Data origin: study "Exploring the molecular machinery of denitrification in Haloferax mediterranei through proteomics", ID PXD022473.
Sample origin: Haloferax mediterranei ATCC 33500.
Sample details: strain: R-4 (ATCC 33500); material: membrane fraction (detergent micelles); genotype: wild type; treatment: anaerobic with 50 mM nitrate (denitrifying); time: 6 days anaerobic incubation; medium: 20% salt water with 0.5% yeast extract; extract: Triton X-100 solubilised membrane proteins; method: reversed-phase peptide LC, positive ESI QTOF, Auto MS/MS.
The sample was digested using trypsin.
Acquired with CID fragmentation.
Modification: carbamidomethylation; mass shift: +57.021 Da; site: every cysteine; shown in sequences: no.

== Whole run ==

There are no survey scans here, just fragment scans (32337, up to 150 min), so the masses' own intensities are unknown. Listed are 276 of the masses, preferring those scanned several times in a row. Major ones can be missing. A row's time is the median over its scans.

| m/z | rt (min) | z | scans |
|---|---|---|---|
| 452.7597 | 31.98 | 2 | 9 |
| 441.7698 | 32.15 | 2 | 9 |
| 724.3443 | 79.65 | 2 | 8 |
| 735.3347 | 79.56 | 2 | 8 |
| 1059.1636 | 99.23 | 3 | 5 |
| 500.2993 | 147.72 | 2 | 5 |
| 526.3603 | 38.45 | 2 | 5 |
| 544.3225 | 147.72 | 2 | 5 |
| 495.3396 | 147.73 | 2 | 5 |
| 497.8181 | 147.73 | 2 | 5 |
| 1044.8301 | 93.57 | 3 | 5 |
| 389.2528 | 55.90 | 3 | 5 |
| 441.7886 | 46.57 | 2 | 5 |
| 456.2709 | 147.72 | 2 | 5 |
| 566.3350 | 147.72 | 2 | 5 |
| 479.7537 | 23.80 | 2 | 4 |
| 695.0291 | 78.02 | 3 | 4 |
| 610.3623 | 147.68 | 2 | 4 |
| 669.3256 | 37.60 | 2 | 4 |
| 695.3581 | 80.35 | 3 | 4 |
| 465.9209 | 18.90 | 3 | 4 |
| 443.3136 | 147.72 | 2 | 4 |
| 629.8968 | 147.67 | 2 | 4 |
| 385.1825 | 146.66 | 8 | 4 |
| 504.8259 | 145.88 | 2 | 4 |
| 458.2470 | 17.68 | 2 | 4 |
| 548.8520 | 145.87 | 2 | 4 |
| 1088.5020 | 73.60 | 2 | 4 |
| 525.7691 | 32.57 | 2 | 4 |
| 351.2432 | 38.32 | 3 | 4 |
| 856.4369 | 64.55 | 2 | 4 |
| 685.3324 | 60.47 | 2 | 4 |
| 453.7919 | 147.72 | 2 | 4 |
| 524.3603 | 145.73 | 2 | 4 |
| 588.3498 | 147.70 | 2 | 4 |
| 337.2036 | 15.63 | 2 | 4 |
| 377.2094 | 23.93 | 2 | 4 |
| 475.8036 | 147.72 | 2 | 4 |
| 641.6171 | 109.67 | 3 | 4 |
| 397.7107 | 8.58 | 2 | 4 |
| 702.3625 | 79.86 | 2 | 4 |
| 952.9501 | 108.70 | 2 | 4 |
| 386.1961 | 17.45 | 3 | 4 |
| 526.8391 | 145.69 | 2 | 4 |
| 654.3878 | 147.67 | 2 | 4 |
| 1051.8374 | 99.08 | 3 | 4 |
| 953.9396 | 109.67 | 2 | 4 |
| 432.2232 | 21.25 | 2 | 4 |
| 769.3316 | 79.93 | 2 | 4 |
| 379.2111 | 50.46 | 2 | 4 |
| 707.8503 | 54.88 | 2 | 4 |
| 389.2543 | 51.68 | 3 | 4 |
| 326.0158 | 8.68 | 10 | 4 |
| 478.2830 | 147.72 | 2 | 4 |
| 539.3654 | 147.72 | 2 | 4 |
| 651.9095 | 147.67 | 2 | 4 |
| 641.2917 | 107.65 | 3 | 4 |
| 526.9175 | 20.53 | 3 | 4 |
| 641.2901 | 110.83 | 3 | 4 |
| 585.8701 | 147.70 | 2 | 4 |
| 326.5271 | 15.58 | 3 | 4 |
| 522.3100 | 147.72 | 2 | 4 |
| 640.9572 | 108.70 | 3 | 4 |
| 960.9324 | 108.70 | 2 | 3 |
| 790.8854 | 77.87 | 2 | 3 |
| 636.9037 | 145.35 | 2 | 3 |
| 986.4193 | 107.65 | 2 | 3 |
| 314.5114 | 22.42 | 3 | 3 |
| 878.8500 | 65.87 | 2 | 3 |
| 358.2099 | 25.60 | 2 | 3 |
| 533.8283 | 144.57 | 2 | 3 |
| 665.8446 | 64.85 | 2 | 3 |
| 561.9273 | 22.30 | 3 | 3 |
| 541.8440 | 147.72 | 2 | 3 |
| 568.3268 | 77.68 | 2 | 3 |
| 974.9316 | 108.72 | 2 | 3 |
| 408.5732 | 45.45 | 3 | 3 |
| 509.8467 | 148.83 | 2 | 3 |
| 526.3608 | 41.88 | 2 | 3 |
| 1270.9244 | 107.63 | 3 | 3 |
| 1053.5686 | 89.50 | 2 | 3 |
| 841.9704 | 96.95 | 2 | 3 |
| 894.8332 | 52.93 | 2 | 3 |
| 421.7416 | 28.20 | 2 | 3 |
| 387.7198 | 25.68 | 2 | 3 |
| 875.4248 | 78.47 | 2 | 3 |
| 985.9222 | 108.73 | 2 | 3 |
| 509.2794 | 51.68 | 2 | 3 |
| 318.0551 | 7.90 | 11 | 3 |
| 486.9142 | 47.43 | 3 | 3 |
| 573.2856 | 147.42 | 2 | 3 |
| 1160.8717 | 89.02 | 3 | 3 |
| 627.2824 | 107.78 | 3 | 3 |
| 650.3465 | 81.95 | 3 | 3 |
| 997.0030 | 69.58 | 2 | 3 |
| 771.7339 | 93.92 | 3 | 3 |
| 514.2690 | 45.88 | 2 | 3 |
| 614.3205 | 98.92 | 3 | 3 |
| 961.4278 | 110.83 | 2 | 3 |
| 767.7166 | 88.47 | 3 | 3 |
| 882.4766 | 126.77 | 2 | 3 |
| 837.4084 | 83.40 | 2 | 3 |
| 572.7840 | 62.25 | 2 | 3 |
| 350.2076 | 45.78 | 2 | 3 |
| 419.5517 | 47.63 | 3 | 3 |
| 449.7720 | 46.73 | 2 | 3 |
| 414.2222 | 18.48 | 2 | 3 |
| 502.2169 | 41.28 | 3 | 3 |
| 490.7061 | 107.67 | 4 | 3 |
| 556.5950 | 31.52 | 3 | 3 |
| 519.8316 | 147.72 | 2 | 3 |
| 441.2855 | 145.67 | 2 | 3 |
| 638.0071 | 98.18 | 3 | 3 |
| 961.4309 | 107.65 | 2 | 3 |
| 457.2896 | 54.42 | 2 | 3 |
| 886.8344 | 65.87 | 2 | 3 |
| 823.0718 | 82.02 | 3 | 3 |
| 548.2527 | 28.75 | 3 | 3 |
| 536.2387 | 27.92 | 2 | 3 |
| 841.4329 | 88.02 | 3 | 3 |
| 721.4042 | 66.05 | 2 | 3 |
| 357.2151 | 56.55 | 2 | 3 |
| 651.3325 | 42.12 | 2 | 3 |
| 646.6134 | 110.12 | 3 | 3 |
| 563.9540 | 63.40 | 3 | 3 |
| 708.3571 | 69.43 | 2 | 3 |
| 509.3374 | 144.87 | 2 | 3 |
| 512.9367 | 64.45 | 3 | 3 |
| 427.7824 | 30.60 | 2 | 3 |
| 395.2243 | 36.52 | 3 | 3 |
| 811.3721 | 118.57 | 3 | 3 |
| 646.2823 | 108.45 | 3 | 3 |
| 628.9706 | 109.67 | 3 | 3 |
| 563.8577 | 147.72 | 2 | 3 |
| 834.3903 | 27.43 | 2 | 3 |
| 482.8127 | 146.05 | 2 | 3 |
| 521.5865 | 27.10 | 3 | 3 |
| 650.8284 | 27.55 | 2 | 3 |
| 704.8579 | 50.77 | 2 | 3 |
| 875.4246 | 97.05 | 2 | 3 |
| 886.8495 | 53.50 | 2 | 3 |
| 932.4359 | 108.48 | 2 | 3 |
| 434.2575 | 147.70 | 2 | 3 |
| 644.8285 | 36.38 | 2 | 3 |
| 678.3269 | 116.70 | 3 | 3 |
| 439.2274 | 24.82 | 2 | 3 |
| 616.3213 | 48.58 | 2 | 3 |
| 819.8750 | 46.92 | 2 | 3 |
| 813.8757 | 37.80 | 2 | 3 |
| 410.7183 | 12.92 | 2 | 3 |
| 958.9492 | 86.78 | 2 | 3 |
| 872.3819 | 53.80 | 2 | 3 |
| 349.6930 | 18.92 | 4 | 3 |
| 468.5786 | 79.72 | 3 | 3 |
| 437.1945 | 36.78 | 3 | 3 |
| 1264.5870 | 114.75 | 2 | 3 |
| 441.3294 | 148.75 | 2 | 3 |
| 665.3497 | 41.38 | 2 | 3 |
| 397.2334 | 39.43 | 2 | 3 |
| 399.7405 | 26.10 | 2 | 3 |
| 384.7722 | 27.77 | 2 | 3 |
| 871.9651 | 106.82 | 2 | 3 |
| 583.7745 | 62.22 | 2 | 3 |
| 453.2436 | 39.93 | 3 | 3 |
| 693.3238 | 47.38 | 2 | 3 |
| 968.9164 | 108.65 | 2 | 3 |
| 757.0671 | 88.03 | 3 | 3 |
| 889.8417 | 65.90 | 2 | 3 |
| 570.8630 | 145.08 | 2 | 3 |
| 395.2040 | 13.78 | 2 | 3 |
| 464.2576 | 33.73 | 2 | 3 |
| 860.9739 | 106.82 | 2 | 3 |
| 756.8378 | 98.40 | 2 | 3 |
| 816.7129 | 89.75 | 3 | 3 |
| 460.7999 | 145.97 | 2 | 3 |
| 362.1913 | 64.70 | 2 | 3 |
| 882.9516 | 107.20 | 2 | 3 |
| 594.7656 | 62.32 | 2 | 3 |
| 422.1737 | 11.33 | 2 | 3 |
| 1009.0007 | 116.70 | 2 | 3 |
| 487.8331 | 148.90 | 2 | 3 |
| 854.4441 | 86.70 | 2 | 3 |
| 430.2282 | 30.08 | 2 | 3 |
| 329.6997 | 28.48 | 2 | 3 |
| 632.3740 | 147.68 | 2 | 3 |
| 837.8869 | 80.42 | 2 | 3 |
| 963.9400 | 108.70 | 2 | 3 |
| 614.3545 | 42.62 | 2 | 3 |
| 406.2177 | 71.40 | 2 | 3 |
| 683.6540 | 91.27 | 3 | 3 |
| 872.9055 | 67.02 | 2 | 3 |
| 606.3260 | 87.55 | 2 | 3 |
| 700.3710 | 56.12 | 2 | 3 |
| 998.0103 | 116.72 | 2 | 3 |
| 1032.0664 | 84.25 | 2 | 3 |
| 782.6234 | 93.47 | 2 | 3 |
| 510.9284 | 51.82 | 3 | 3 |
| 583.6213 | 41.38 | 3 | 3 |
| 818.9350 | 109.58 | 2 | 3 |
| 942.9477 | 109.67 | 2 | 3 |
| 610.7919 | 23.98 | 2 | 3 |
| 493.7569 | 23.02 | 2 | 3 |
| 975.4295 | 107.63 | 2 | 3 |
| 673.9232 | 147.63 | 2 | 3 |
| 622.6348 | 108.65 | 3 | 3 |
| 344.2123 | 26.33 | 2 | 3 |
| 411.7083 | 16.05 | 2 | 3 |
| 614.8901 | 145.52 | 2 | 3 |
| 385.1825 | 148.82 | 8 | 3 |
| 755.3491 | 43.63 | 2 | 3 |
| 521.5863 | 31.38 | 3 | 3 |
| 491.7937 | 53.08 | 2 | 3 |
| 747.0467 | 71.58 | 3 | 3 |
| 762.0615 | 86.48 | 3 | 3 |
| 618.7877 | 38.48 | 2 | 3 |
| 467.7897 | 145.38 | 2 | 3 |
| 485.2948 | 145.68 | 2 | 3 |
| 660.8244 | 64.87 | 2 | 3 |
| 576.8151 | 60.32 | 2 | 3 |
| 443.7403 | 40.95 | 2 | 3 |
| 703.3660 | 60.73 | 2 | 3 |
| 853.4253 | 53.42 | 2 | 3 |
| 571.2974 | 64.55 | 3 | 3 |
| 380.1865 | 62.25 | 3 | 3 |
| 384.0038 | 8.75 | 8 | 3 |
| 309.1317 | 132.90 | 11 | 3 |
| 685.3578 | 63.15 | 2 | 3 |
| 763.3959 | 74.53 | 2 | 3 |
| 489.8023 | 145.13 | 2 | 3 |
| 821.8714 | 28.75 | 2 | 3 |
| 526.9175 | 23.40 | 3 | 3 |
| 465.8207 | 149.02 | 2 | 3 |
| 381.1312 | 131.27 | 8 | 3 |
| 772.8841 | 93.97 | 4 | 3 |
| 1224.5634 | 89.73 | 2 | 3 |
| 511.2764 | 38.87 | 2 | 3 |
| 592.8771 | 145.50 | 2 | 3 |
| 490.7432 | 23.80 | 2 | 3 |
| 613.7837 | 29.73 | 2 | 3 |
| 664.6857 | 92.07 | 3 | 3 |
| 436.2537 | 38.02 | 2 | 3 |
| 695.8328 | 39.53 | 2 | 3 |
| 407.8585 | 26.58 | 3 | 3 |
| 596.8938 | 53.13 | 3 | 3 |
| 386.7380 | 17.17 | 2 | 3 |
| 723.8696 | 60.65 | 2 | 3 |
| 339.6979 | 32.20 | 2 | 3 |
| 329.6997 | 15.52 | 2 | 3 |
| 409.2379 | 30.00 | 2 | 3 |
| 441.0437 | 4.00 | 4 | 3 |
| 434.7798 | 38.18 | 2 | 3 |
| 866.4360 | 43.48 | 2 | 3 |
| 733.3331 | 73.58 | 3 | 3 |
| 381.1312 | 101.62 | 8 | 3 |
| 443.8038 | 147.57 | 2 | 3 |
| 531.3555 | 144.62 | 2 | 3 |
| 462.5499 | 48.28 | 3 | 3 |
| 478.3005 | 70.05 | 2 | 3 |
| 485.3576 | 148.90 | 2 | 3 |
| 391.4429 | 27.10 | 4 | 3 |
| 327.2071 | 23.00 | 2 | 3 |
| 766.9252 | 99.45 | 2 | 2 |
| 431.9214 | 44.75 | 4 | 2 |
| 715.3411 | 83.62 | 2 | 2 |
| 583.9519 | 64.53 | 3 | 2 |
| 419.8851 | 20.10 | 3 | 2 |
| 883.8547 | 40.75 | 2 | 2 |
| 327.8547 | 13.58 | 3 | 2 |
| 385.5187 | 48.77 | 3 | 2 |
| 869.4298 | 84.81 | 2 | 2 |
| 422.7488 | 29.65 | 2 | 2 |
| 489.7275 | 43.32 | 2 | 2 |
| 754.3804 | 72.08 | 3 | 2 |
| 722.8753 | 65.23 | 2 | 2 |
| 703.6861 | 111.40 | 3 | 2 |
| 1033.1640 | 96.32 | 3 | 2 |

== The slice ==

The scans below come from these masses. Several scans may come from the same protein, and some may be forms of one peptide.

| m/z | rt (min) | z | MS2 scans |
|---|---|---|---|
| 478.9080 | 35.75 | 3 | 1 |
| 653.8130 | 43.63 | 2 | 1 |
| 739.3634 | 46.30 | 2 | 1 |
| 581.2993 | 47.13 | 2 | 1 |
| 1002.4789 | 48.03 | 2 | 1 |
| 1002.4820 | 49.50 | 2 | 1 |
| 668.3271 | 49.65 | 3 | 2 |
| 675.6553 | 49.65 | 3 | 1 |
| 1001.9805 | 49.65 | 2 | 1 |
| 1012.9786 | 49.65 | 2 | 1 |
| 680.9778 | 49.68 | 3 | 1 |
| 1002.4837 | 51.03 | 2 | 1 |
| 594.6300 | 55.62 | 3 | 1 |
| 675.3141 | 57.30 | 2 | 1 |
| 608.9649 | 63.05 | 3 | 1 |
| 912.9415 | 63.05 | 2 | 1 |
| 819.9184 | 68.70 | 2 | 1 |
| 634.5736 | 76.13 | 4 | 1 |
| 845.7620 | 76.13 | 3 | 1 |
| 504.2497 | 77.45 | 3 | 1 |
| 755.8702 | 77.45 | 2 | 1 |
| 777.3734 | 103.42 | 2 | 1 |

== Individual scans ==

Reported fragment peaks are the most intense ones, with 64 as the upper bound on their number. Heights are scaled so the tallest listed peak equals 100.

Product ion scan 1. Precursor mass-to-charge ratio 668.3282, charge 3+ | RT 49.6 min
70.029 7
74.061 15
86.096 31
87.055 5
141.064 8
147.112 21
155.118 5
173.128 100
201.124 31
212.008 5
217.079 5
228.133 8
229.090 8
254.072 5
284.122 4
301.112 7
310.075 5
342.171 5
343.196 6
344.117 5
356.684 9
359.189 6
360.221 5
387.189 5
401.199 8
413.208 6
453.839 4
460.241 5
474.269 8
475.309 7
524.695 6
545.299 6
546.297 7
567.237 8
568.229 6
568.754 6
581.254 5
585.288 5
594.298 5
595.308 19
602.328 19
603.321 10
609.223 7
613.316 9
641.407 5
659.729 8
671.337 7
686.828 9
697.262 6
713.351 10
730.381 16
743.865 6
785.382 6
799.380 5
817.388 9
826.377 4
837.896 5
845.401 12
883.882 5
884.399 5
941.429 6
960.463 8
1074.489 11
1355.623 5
Assigned peaks: y1 +K (147.11); y1 2+ (74.06); y3 +NV (360.22); y4 +N (474.27); y5 +A (545.30); y6 +G (602.33); y7 +Q (730.38); y8 +D (845.40); y13 2+ (686.83); b2 +TV (201.12); b8 (817.39); y3-NH3 (343.20); y6-NH3 (585.29); y7-NH3 (713.35); y9-H2O (941.43); y13-NH3 (1355.62); y15-NH3 2+ (785.38); b6-H2O (613.32); b8-H2O (799.38); a2 (173.13); int. ES (217.08); int. LN (228.13); int. NN (229.09); int. DQG (301.11); int. NND (344.12); int. STLG (359.19); int. TLGE (401.20); immonium L/I (86.10); immonium N (87.06)
Best match: TVESTLGELNNDQGANNVK
Match confidence: confident, 99%
Other possibilities: none

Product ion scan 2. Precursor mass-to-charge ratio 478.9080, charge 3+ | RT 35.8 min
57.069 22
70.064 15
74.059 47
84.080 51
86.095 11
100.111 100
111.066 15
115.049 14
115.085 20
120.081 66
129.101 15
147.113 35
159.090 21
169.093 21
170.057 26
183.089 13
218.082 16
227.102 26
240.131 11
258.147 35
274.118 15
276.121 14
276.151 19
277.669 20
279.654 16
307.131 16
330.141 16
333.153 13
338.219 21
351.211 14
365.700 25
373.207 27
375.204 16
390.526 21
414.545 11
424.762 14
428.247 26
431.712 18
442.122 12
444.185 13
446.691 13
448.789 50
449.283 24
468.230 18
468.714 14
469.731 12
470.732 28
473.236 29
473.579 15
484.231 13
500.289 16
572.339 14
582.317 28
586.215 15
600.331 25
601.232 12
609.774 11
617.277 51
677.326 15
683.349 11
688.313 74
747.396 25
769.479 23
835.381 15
Assigned peaks: y1 +K (147.11); y1 2+ (74.06); y2 +E (276.15); y3 +P (373.21); y5 +DE (617.28); y6 +A (688.31); y7 +F (835.38); y8 2+ +T (468.71); b2 +KE (258.15); b4 +LG (428.25); b6 +AT (600.33); b7 +F (747.40); y1-H2O (129.10); y4-H2O (484.23); b2-H2O (240.13); b6-H2O (582.32); a6 (572.34); p-NH3 3+ (473.24); immonium P (70.06); immonium K-NH3 (84.08); immonium L/I (86.10); immonium F (120.08)
Best match: KELGATFADEPEK
Match confidence: confident, 99%
Other possibilities: none

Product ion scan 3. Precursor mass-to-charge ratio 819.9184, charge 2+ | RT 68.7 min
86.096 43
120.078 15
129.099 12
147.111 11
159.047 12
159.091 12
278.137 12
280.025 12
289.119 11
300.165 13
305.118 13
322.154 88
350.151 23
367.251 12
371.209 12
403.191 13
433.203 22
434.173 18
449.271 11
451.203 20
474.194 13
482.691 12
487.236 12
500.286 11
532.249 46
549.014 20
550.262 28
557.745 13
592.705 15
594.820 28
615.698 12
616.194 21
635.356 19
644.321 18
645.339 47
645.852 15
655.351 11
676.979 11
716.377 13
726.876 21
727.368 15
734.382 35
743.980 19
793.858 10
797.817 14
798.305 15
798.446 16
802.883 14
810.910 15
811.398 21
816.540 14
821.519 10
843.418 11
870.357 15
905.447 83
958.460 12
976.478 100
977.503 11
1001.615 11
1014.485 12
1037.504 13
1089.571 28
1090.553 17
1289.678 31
Assigned peaks: y1 +K (147.11); y7 (905.45); y8 +A (976.48); y9 +I (1089.57); y10 2+ +V (594.82); y11 +T (1289.68); y11 2+ (645.34); y12 2+ +Y (726.88); b2 +WY (350.15); b3 +T (451.20); b4 +V (550.26); b6 +IA (734.38); y8-H2O (958.46); b4-H2O (532.25); b6-H2O (716.38); a2 (322.15); p-H2O 2+ (810.91); p-NH3 2+ (811.40); immonium L/I (86.10); immonium W (159.09)
Best match: WYTVIAPENFDRK
Match confidence: confident, 99%
Other possibilities: none

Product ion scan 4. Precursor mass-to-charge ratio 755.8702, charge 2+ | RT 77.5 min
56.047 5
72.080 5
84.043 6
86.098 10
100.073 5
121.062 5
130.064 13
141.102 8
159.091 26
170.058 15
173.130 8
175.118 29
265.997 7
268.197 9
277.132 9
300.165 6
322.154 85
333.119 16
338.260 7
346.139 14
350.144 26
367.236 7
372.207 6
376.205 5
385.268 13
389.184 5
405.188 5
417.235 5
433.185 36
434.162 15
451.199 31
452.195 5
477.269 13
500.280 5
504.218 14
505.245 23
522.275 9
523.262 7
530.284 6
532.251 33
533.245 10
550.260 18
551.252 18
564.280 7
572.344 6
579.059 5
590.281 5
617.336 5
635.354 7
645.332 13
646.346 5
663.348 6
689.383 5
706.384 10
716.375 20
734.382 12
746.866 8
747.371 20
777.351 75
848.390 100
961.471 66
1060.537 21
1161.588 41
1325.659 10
Against scan 3, the neutral mass is about 128.10 Da lighter. Shared peaks include scan 3's b2, b3, b4 and b6. Shifted by that mass: scan 3's y7 to 777.35 (y6 here), y8 to 848.39 (y7 here), y9 to 961.47 (y8 here), y11 to 1161.59 (y10 here).
Assigned peaks: y1 +R (175.12); y4 +NFD (551.25); y6 +PE (777.35); y6 2+ (389.18); y7 +A (848.39); y8 +I (961.47); y9 +V (1060.54); y10 +T (1161.59); b2 +WY (350.14); b3 +T (451.20); b4 +V (550.26); b5 +I (663.35); b6 +A (734.38); y4-H2O (533.25); b3-H2O (433.19); b4-H2O (532.25); b5-H2O (645.33); b6-H2O (716.38); a2 (322.15); a5 (635.35); p-H2O 2+ (746.87); p-NH3 2+ (747.37); int. YTVI (477.27); immonium V (72.08); immonium E-H2O (84.04); immonium L/I (86.10); immonium W (159.09)
Best match: WYTVIAPENFDR
Match confidence: confident, 99%
Other possibilities: none

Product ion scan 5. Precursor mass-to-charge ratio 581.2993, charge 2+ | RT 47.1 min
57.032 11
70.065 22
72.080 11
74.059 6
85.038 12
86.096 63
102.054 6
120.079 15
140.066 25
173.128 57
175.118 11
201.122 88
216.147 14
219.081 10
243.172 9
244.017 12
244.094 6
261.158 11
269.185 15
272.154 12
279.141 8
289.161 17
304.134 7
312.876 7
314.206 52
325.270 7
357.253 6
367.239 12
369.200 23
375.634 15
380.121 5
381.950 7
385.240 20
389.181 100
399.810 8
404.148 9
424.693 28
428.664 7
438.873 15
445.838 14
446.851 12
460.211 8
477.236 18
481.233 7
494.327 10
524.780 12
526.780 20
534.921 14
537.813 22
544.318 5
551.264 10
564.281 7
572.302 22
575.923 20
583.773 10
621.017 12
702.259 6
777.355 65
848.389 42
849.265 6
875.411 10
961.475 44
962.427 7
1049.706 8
Relative to scan 4, the neutral mass is about 349.14 Da lighter. Recurring here: scan 4's y1, y4, y6, y6 2+, y7 and y8. Shifted by that mass: that scan's b4 to 201.12 (b2 here), b5 to 314.21 (b3 here), b6 to 385.24 (b4 here).
Assigned peaks: y1 +R (175.12); y4 +NFD (551.26); y6 +PE (777.36); y6 2+ (389.18); y7 +A (848.39); y7 2+ (424.69); y8 +I (961.48); y8 2+ (481.23); b2 +TV (201.12); b3 +I (314.21); b4 +A (385.24); b4-H2O (367.24); a1 (74.06); a2 (173.13); p-H2O 2+ (572.30); immonium P (70.07); immonium V (72.08); immonium L/I (86.10); immonium E (102.05); immonium F (120.08)
Best match: TVIAPENFDR
Match confidence: probable, 95%
Other possibilities: none

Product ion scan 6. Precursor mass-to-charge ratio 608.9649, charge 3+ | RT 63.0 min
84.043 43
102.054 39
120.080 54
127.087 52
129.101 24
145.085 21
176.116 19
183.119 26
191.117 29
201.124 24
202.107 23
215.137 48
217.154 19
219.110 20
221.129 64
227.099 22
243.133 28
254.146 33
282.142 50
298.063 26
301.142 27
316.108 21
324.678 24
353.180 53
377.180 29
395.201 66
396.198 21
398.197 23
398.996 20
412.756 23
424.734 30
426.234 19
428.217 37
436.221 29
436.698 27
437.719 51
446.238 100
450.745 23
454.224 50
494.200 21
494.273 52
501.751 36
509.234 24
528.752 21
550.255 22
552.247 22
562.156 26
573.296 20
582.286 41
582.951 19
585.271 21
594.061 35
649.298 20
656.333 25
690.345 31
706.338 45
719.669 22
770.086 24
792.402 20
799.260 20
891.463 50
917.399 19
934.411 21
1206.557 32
Assigned peaks: y3 +YGR (395.20); y4 +V (494.27); y7 +PEK[Carbamyl] (891.46); y7 2+ (446.24); y10 +ADE (1206.56); b2 +EL (243.13); b7 (690.35); b9 +DE (934.41); y5-NH3 2+ (324.68); y7-NH3 2+ (437.72); y8-H2O 2+ (501.75); b3-H2O (282.14); b4-H2O (353.18); b5-H2O (454.22); a1 (102.05); a2 (215.14); int. GATF (377.18); immonium E-H2O (84.04); immonium F (120.08)
Best match: ELGATFADEPEK[Carbamyl]VYGR
Match confidence: possible, 40%
Other possibilities: something unlisted [possible, 60%]

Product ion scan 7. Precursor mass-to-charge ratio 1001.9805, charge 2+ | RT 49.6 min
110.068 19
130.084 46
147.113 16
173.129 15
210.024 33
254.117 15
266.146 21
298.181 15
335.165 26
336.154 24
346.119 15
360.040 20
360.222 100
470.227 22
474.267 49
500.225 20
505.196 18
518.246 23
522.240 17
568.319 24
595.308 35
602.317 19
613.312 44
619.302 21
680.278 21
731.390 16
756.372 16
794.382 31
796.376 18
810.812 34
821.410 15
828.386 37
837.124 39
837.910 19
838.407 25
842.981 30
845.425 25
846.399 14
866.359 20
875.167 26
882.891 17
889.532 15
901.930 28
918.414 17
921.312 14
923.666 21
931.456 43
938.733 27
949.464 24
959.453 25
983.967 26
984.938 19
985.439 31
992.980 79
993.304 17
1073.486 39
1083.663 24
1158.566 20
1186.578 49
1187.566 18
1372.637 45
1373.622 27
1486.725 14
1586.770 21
Same neutral mass as scan 1, in a different charge state and at about the same time. The peaks in common include that scan's y1, y3, y4 and y6.
Assigned peaks: y1 +K (147.11); y3 +NV (360.22); y4 +N (474.27); y6 +GA (602.32); y8 +DQ (845.43); y9 +N (959.45); y10 +N (1073.49); y11 +L (1186.58); y13 +GE (1372.64); y15 +TL (1586.77); y17 2+ +ES (901.93); b5 (518.25); b11 (1158.57); y1-NH3 (130.08); y8-NH3 (828.39); b5-H2O (500.23); b6-H2O (613.31); a2 (173.13); p-H2O 2+ (992.98)
Best match: TVESTLGELNNDQGANNVK
Match confidence: probable, 90%
Other possibilities: none

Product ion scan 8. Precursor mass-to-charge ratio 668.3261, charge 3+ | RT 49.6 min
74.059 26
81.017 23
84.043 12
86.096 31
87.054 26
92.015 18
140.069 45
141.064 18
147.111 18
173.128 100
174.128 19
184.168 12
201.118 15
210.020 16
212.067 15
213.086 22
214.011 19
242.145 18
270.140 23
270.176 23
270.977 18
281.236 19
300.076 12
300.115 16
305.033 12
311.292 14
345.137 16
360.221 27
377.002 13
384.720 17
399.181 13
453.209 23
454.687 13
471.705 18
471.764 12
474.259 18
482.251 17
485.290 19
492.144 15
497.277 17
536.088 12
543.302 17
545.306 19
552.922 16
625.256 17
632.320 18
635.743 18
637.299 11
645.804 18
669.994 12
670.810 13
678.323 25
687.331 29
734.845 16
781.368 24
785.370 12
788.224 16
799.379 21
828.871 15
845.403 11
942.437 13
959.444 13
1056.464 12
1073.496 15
The same precursor as scan 1 and at about the same time. Shared peaks include that scan's b2, y1, y1 2+, y3, y4, y5 and y8.
Assigned peaks: y1 +K (147.11); y1 2+ (74.06); y3 +NV (360.22); y4 +N (474.26); y5 +A (545.31); y8 +DQG (845.40); y9 +N (959.44); y10 +N (1073.50); b2 +TV (201.12); y9-NH3 2+ (471.71); y10-NH3 (1056.46); y14-NH3 2+ (734.85); y15-NH3 2+ (785.37); b4-H2O (399.18); b8-H2O (799.38); a2 (173.13); immonium E-H2O (84.04); immonium L/I (86.10); immonium N (87.05)
Best match: TVESTLGELNNDQGANNVK
Match confidence: probable, 90%
Other possibilities: none

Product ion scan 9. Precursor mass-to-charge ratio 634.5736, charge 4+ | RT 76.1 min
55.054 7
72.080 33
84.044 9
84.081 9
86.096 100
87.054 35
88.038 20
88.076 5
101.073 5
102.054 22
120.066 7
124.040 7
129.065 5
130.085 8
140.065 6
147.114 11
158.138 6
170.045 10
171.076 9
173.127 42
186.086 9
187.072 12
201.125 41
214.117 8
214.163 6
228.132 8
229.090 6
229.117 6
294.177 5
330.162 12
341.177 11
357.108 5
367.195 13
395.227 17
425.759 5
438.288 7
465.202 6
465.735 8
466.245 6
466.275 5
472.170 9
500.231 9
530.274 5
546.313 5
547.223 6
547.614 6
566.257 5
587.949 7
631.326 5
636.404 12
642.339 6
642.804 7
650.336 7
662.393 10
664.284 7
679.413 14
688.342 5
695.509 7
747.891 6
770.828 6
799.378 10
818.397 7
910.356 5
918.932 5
Assigned peaks: y1 +K (147.11); y2 +F (294.18); y3 +T (395.23); y5 +K[Carbamyl]L (679.41); b2 +TV (201.13); b3 +E (330.16); b6 +STL (631.33); b7 +G (688.34); y1-NH3 (130.09); y5-NH3 (662.39); b5-H2O (500.23); b8-H2O (799.38); a2 (173.13); int. GA (129.07); int. QG (186.09); int. GE (187.07); int. NV (214.12); int. LN (228.13); int. NN (229.09); int. VE (229.12); immonium V (72.08); immonium E-H2O (84.04); immonium K-NH3 (84.08); immonium L/I (86.10); immonium N (87.05); immonium D (88.04); immonium E (102.05)
Best match: TVESTLGELNNDQGANNVK[Carbamyl]LTFK
Match confidence: possible, 40%
Other possibilities: something unlisted [possible, 60%]

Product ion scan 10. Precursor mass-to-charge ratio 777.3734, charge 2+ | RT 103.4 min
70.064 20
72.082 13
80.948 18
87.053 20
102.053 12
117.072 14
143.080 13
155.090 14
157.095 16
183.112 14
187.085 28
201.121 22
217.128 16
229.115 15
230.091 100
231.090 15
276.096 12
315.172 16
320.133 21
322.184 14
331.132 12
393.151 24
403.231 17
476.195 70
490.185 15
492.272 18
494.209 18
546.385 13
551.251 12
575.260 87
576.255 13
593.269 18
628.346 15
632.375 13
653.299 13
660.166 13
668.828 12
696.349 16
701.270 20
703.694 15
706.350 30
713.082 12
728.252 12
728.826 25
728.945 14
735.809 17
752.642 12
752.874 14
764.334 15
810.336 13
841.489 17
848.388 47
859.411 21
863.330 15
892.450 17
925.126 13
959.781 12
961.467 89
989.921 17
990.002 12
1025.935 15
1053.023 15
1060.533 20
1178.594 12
Compared with scan 4, this peptide measures about 43.01 Da heavier. Recurring here: scan 4's y4, y7, y8 and y9. Shifted by that mass: that scan's b2 to 393.15, b3 to 494.21, b4 to 593.27, b5 to 706.35.
Assigned peaks: y4 (551.25); y7 +APE (848.39); y8 +I (961.47); y9 +V (1060.53); b1 +[Carbamyl]-W (230.09); b2 +Y (393.15); b3 +T (494.21); b4 +V (593.27); b5 +I (706.35); b3-H2O (476.20); b4-H2O (575.26); int. TV-H2O (183.11); int. TV (201.12); immonium P (70.06); immonium V (72.08); immonium N (87.05); immonium E (102.05)
Best match: [Carbamyl]-WYTVIAPENFDR
Match confidence: probable, 90%
Other possibilities: none

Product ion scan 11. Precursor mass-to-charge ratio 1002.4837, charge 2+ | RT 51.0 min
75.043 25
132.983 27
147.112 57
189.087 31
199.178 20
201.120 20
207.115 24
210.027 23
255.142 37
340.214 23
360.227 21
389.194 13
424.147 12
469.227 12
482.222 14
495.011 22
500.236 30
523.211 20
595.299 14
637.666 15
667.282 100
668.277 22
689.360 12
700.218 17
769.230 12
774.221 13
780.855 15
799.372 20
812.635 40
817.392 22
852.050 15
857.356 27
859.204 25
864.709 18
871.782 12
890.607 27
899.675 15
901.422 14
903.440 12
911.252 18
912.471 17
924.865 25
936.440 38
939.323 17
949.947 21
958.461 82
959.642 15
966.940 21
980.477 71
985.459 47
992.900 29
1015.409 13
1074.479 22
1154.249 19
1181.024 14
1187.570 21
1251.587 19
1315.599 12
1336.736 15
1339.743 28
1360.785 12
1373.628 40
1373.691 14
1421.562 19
Assigned peaks: y1 +K (147.11); y3 +NV (360.23); y10 (1074.48); y11 +L (1187.57); y13 +GE (1373.63); b2 +TV (201.12); b8 (817.39); b5-H2O (500.24); b8-H2O (799.37); b9-H2O (912.47)
Best match: TVESTLGELNNDQGAN[Deamidated]NVK
Match confidence: unlikely, 30%
Other possibilities: TVESTLGELNN[Deamidated]DQGANNVK [unlikely, 15%]; TVESTLGELN[Deamidated]NDQGANNVK [unlikely, 10%]; TVESTLGELNNDQ[Deamidated]GANNVK [unlikely, 10%]; something unlisted [unlikely, 35%]

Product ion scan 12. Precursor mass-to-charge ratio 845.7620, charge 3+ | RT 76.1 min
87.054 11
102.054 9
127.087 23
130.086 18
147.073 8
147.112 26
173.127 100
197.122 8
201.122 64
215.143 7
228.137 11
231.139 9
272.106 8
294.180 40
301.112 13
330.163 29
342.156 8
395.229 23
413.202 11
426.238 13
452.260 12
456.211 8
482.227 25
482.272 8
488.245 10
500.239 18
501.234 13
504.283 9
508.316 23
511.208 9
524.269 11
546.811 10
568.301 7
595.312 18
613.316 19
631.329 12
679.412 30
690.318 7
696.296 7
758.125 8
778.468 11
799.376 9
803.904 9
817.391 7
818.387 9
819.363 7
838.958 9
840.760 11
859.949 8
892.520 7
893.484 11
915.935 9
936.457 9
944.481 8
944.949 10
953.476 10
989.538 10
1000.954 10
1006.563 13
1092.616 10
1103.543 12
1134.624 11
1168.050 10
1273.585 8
Relative to scan 1, the neutral mass is about 532.30 Da heavier. Shared peaks include that scan's b2, b8 and y1. Shifted by that mass: that scan's y3 to 892.52 (y7 here), y4 to 1006.56 (y8 here), y6 to 1134.62 (y10 here).
Assigned peaks: y1 +K (147.11); y2 +F (294.18); y3 +T (395.23); y4 +L (508.32); y5 +K[Carbamyl] (679.41); y6 +V (778.47); y7 +N (892.52); y8 +N (1006.56); y10 +GA (1134.62); y15 2+ (859.95); y20 2+ (1103.54); b2 +TV (201.12); b3 +E (330.16); b6 +STL (631.33); b8 +GE (817.39); b12 (1273.59); y1-NH3 (130.09); y8-NH3 (989.54); y16-NH3 2+ (915.94); b5-H2O (500.24); b6-H2O (613.32); b8-H2O (799.38); a2 (173.13); int. DQG (301.11); immonium N (87.05); immonium E (102.05)
Best match: TVESTLGELNNDQGANNVK[Carbamyl]LTFK
Match confidence: probable, 90%
Other possibilities: none

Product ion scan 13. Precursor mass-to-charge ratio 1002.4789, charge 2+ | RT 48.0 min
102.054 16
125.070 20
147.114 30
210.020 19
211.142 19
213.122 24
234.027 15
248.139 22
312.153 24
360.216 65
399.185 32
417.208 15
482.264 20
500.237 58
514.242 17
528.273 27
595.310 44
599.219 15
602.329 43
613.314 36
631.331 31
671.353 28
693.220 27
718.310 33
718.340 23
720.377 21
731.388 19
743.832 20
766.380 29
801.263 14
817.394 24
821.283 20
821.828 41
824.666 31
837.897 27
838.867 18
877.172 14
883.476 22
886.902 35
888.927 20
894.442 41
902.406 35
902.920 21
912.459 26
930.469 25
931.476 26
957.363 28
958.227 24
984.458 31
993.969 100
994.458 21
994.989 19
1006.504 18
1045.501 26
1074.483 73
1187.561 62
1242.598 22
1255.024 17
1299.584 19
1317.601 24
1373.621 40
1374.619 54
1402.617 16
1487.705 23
Assigned peaks: y1 +K (147.11); y6 (602.33); y10 (1074.48); y11 +L (1187.56); y13 +GE (1373.62); y16 2+ +STL (837.90); y17 2+ +E (902.41); b6 (631.33); b8 +GE (817.39); b9 +L (930.47); b10 +N[Deamidated] (1045.50); b13 +NDQ (1402.62); y5-NH3 (528.27); y12-NH3 (1299.58); b3-H2O (312.15); b4-H2O (399.19); b5-H2O (500.24); b6-H2O (613.31); b9-H2O (912.46); p-NH3 2+ (993.97); immonium E (102.05); b9 M+1 (931.48); y13 M+1 (1374.62)
Best match: TVESTLGELN[Deamidated]NDQGANNVK
Match confidence: possible, 45%
Other possibilities: TVESTLGELNNDQ[Deamidated]GANNVK [unlikely, 20%]; TVESTLGELNN[Deamidated]DQGANNVK [unlikely, 20%]; something unlisted [unlikely, 15%]

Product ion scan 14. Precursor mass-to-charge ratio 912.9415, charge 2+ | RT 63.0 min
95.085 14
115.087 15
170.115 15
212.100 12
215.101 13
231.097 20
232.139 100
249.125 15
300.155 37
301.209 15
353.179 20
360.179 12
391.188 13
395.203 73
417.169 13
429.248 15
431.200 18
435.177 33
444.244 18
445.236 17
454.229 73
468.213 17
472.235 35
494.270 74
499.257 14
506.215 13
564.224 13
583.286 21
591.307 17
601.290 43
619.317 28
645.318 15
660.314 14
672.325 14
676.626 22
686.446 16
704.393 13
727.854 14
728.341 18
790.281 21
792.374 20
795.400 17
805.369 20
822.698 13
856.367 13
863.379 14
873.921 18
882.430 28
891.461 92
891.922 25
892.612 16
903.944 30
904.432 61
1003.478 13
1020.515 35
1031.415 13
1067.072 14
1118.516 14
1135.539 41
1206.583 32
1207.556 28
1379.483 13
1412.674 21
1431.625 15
Assigned peaks: y2 +GR (232.14); y3 +Y (395.20); y4 +V (494.27); y7 +PEK[Carbamyl] (891.46); y8 +E (1020.52); y9 +D (1135.54); y10 +A (1206.58); y12 2+ +TF (727.85); b3 +ELG (300.16); b5 +AT (472.24); b6 +F (619.32); b8 +AD (805.37); y8-NH3 (1003.48); y9-NH3 (1118.52); b4-H2O (353.18); b5-H2O (454.23); b6-H2O (601.29); b7-H2O (672.33); b13-H2O (1412.67); a5 (444.24); p-H2O 2+ (903.94); p-NH3 2+ (904.43); int. TF (249.13)
Best match: ELGATFADEPEK[Carbamyl]VYGR
Match confidence: probable, 90%
Other possibilities: none

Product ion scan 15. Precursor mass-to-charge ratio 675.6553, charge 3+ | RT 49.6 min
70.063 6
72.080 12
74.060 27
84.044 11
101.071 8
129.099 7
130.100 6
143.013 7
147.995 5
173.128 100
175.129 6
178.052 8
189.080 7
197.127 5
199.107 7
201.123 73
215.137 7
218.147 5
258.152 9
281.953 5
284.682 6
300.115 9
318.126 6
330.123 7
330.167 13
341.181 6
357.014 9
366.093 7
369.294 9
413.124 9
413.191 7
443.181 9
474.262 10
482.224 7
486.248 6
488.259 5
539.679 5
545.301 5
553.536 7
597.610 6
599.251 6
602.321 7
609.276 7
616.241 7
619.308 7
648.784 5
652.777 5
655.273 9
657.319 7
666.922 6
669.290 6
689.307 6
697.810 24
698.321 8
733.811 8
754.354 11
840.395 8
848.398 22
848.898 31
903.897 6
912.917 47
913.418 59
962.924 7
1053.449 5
Assigned peaks: y1 2+ +K (74.06); y4 +NNV (474.26); y5 +A (545.30); y6 +G (602.32); y13 2+ (697.81); y14 2+ +L (754.35); y16 2+ +ST (848.40); y17 2+ +E (912.92); b2 +TV (201.12); b3 +E (330.17); y13-NH3 2+ (689.31); y17-H2O 2+ (903.90); a2 (173.13); int. TL-H2O (197.13); int. TL (215.14); int. EST-H2O (300.12); int. EST (318.13); immonium V (72.08); immonium E-H2O (84.04); immonium Q (101.07); y16 2+ M+1 (848.90); y17 2+ M+1 (913.42)
Best match: TVESTLGELNNDQGANNVK with a sodium ion in place of a proton (+21.982 Da); the site is not settled
Match confidence: possible, 40%
Other possibilities: something unlisted [possible, 60%]

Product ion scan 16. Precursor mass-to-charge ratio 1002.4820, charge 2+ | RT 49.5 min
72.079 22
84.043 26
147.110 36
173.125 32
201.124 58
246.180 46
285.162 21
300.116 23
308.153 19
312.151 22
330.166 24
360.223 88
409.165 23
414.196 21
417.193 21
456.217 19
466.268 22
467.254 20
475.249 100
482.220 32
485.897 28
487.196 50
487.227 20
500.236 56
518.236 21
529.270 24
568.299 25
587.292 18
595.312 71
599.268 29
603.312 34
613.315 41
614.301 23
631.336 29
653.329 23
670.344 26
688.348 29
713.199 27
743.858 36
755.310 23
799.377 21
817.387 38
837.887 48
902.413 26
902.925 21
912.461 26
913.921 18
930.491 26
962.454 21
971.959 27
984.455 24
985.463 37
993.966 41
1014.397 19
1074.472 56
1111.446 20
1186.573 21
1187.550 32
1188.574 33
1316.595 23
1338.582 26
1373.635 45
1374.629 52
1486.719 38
Compared with scan 1, the neutral mass is about 0.99 Da heavier. Recurring here: that scan's b2, b8, y1 and y3. Shifted by that mass: that scan's y4 to 475.25, y6 to 603.31.
Assigned peaks: y1 +K (147.11); y2 +V (246.18); y3 +N (360.22); y4 +N[Deamidated] (475.25); y6 +GA (603.31); y10 (1074.47); y11 +L (1187.55); y12 +E (1316.60); y13 +G (1373.64); y14 +L (1486.72); y14 2+ (743.86); y16 2+ +ST (837.89); y17 2+ +E (902.41); b2 +TV (201.12); b3 +E (330.17); b4 +S (417.19); b5 +T (518.24); b6 +L (631.34); b7 +G (688.35); b8 +E (817.39); b9 +L (930.49); y5-NH3 (529.27); b3-H2O (312.15); b5-H2O (500.24); b6-H2O (613.32); b7-H2O (670.34); b8-H2O (799.38); b9-H2O (912.46); p-NH3 2+ (993.97); int. GELN (414.20); immonium V (72.08); immonium E-H2O (84.04); y13 M+1 (1374.63)
Best match: TVESTLGELNNDQGAN[Deamidated]NVK
Match confidence: likely, 80%
Other possibilities: TVESTLGELNNDQGANN[Deamidated]VK [unlikely, 20%]

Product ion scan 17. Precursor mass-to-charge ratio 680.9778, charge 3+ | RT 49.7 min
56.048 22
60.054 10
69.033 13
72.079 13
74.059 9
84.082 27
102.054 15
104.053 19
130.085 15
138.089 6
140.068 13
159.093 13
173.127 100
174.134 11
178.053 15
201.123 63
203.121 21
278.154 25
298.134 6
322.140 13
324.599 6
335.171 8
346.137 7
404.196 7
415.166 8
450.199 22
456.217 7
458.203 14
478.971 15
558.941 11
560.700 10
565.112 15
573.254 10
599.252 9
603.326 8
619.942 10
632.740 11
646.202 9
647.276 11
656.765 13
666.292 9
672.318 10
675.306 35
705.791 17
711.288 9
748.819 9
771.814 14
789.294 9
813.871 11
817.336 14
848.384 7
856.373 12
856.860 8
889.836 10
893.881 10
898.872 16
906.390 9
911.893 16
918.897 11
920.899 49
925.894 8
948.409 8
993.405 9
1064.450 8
Assigned peaks: none
Best match: none found

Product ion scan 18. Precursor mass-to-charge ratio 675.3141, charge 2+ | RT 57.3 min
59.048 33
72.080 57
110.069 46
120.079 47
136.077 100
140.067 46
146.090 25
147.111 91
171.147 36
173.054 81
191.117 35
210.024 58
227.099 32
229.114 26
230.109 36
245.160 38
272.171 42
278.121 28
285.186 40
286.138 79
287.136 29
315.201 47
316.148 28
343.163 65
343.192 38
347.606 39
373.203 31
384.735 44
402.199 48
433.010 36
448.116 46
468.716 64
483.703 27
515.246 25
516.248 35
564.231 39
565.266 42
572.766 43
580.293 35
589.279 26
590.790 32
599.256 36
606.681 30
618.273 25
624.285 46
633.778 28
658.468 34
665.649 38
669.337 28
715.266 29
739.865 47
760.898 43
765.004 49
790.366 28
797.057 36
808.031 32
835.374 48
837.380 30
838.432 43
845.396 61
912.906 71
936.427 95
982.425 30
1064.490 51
Relative to scan 2, the neutral mass is about 85.09 Da lighter. The peaks in common include scan 2's y1, y3, y7 and y8 2+. Moved by the same mass: that scan's b2 to 173.05 (b1 here), b4 to 343.16 (b3 here), b6 to 515.25 (b5 here).
Assigned peaks: y1 +K (147.11); y3 +PE (373.20); y7 (835.37); y8 +T (936.43); y8 2+ (468.72); y10 +GA (1064.49); y11 2+ +L (589.28); b1 +[Carbamyl]-E (173.05); b2 +L (286.14); b3 +G (343.16); b5 +AT (515.25); y5-H2O (599.26); y11-H2O 2+ (580.29); int. LGAT (343.19); immonium F (120.08)
Best match: [Carbamyl]-ELGATFADEPEK
Match confidence: probable, 90%
Other possibilities: none

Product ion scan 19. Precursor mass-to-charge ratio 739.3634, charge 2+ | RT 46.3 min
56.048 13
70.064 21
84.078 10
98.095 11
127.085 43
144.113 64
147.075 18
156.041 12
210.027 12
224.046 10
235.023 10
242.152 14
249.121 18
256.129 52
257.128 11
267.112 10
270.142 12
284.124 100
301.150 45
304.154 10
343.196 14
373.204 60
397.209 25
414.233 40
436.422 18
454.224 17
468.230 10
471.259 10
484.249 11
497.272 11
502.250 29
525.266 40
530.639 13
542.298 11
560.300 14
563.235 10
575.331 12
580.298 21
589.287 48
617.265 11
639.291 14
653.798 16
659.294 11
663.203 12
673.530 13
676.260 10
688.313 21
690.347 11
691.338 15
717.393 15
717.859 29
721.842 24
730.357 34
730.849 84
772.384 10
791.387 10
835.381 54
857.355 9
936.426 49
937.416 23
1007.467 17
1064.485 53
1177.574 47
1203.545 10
Compared with scan 2, this peptide measures about 43.01 Da heavier. The peaks in common include that scan's y3, y6 and y7. Moved by the same mass: scan 2's b2 to 301.15, b4 to 471.26.
Assigned peaks: y3 +PEK (373.20); y4 +E (502.25); y6 +AD (688.31); y7 +F (835.38); y8 +T (936.43); y9 +A (1007.47); y10 +G (1064.49); y11 +L (1177.57); y11 2+ (589.29); b2 +K[Carbamyl]E (301.15); b3 +L (414.23); b4 +G (471.26); b5 +A (542.30); b2-NH3 (284.12); b3-NH3 (397.21); b4-NH3 (454.22); b5-NH3 (525.27); a1 (144.11); p-H2O 2+ (730.36); p-NH3 2+ (730.85); int. TF (249.12); int. LGAT (343.20); immonium P (70.06)
Best match: K[Carbamyl]ELGATFADEPEK
Match confidence: probable, 90%
Other possibilities: none

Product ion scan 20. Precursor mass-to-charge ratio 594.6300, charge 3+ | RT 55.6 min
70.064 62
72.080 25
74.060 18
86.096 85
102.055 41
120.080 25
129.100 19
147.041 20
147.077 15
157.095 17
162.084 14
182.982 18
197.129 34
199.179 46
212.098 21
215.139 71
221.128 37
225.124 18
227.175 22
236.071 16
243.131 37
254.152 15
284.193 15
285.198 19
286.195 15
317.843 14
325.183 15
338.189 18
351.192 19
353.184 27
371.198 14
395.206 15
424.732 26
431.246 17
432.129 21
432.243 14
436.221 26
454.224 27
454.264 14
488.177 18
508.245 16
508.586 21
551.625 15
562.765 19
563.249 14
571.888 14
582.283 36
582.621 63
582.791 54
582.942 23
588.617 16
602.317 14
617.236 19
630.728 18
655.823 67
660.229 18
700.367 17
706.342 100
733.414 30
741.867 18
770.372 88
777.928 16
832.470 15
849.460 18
Assigned peaks: y3 +YGR (395.21); y7 2+ (424.73); y10 2+ +ADE (582.28); y11 2+ +F (655.82); y12 2+ +T (706.34); y13 2+ +A (741.87); y14 2+ +G (770.37); b2 +EL (243.13); b4 +GA (371.20); b2-H2O (225.12); b4-H2O (353.18); b5-H2O (454.22); a1 (102.06); a2 (215.14); p-H2O 3+ (588.62); int. PEKV (454.26); immonium P (70.06); immonium V (72.08); immonium T (74.06); immonium L/I (86.10); immonium F (120.08)
Best match: ELGATFADEPEKVYGR
Match confidence: probable, 90%
Other possibilities: none

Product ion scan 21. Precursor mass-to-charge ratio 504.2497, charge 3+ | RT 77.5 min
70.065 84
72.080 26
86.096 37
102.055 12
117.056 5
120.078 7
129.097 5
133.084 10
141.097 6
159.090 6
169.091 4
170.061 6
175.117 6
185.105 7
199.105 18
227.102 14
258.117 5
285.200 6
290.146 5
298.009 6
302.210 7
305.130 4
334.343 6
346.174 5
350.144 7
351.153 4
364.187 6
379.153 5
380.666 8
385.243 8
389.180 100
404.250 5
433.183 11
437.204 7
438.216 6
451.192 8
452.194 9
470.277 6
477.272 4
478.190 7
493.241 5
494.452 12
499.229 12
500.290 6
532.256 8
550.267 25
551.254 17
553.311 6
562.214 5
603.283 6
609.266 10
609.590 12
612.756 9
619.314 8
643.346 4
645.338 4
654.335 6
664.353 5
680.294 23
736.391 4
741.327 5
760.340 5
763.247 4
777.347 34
The same neutral mass as scan 4, at another charge and at about the same time. Shared peaks include that scan's b2, b3, b4, y1, y4, y6 and y6 2+.
Assigned peaks: y1 +R (175.12); y2 +D (290.15); y3 +F (437.20); y4 +N (551.25); y5 +E (680.29); y6 +P (777.35); y6 2+ (389.18); b2 +WY (350.14); b3 +T (451.19); b4 +V (550.27); y6-NH3 (760.34); y6-NH3 2+ (380.67); b3-H2O (433.18); b4-H2O (532.26); b5-H2O (645.34); int. PE-CO (199.11); int. PE (227.10); int. YTV-H2O (346.17); int. YTV (364.19); int. TVIA (385.24); immonium P (70.07); immonium V (72.08); immonium L/I (86.10); immonium E (102.06); immonium F (120.08); immonium W (159.09)
Best match: WYTVIAPENFDR
Match confidence: confident, 99%
Other possibilities: none

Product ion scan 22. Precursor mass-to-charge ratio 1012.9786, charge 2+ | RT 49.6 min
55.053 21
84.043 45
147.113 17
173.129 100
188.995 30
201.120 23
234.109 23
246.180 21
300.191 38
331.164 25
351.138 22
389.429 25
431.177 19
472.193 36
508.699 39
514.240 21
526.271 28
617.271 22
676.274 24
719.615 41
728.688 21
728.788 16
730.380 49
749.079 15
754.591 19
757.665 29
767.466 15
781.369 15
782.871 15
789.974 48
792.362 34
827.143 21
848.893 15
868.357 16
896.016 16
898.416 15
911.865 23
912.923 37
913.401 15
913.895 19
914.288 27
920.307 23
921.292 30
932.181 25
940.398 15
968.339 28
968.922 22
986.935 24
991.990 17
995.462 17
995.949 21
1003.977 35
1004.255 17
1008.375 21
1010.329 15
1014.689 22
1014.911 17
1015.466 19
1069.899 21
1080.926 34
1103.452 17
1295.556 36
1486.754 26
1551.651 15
Assigned peaks: none
Best match: no confident match

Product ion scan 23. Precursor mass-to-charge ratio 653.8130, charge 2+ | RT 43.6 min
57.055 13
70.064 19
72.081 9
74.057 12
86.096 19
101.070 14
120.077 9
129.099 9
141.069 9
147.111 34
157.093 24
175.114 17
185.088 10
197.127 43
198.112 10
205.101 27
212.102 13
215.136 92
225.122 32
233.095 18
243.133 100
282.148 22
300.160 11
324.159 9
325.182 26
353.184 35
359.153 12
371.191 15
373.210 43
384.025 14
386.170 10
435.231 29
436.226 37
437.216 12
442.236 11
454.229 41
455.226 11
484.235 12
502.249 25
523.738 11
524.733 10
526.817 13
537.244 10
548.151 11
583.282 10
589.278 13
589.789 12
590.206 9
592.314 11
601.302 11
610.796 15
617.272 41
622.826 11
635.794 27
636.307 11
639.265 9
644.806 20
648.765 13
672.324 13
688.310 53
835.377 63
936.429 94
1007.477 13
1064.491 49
Relative to scan 18, this peptide measures about 43.00 Da lighter. Shared peaks include that scan's y1, y3, y7, y8 and y10. Shifted by that mass: scan 18's b2 to 243.13, b3 to 300.16.
Assigned peaks: y1 +K (147.11); y3 +PE (373.21); y4 +E (502.25); y5 +D (617.27); y6 +A (688.31); y7 +F (835.38); y8 +T (936.43); y9 +A (1007.48); y10 +G (1064.49); b2 +EL (243.13); b3 +G (300.16); b4 +A (371.19); y4-H2O (484.24); y10-H2O 2+ (523.74); b2-H2O (225.12); b3-H2O (282.15); b4-H2O (353.18); b5-H2O (454.23); b6-H2O (601.30); b7-H2O (672.32); a2 (215.14); p-H2O 2+ (644.81); immonium P (70.06); immonium L/I (86.10)
Best match: ELGATFADEPEK
Match confidence: confident, 99%
Other possibilities: none

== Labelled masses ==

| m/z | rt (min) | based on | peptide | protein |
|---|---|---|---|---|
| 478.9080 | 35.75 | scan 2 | KELGATFADEPEK | rps3AR |
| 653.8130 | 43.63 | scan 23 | ELGATFADEPEK | rps3AR |
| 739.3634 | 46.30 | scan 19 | K[Carbamyl]ELGATFADEPEK | rps3AR |
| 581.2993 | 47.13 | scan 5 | TVIAPENFDR | rps3AR |
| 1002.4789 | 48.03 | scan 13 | TVESTLGELN[Deamidated]NDQGANNVK (site uncertain) | rps3AR |
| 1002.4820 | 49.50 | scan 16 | TVESTLGELNNDQGAN[Deamidated]NVK (site uncertain) | rps3AR |
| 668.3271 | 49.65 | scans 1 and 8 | TVESTLGELNNDQGANNVK | rps3AR |
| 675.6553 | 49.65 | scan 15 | TVESTLGELNNDQGANNVK and a sodium ion in place of a proton (+21.982 Da), position not fixed by the fragments (only a guess) | rps3AR, if the peptide is right |
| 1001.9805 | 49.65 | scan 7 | TVESTLGELNNDQGANNVK | rps3AR |
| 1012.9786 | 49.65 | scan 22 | unknown | - |
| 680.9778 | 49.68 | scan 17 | unknown | - |
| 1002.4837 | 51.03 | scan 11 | TVESTLGELNNDQGAN[Deamidated]NVK (only a guess) | rps3AR, if the peptide is right |
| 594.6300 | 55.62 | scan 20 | ELGATFADEPEKVYGR | rps3AR |
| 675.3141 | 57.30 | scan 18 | [Carbamyl]-ELGATFADEPEK | rps3AR |
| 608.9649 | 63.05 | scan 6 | ELGATFADEPEK[Carbamyl]VYGR (only a guess) | rps3AR, if the peptide is right |
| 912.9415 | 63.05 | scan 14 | ELGATFADEPEK[Carbamyl]VYGR | rps3AR |
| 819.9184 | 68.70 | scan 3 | WYTVIAPENFDRK | rps3AR |
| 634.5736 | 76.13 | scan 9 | TVESTLGELNNDQGANNVK[Carbamyl]LTFK (only a guess) | rps3AR, if the peptide is right |
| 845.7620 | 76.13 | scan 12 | TVESTLGELNNDQGANNVK[Carbamyl]LTFK | rps3AR |
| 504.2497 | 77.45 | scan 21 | WYTVIAPENFDR | rps3AR |
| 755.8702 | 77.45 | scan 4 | WYTVIAPENFDR | rps3AR |
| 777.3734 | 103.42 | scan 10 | [Carbamyl]-WYTVIAPENFDR | rps3AR |

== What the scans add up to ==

- Scans 1, 2, 3, 4, 5, 7, 8, 10, 12, 13, 14, 16, 18, 19, 20, 21 and 23: 8 peptides of Small ribosomal subunit protein eS1 (rps3AR, I3R3R3). These scans cover residues 15-66 of its 218 residues. Scans 6, 9, 11 and 15 may belong here too.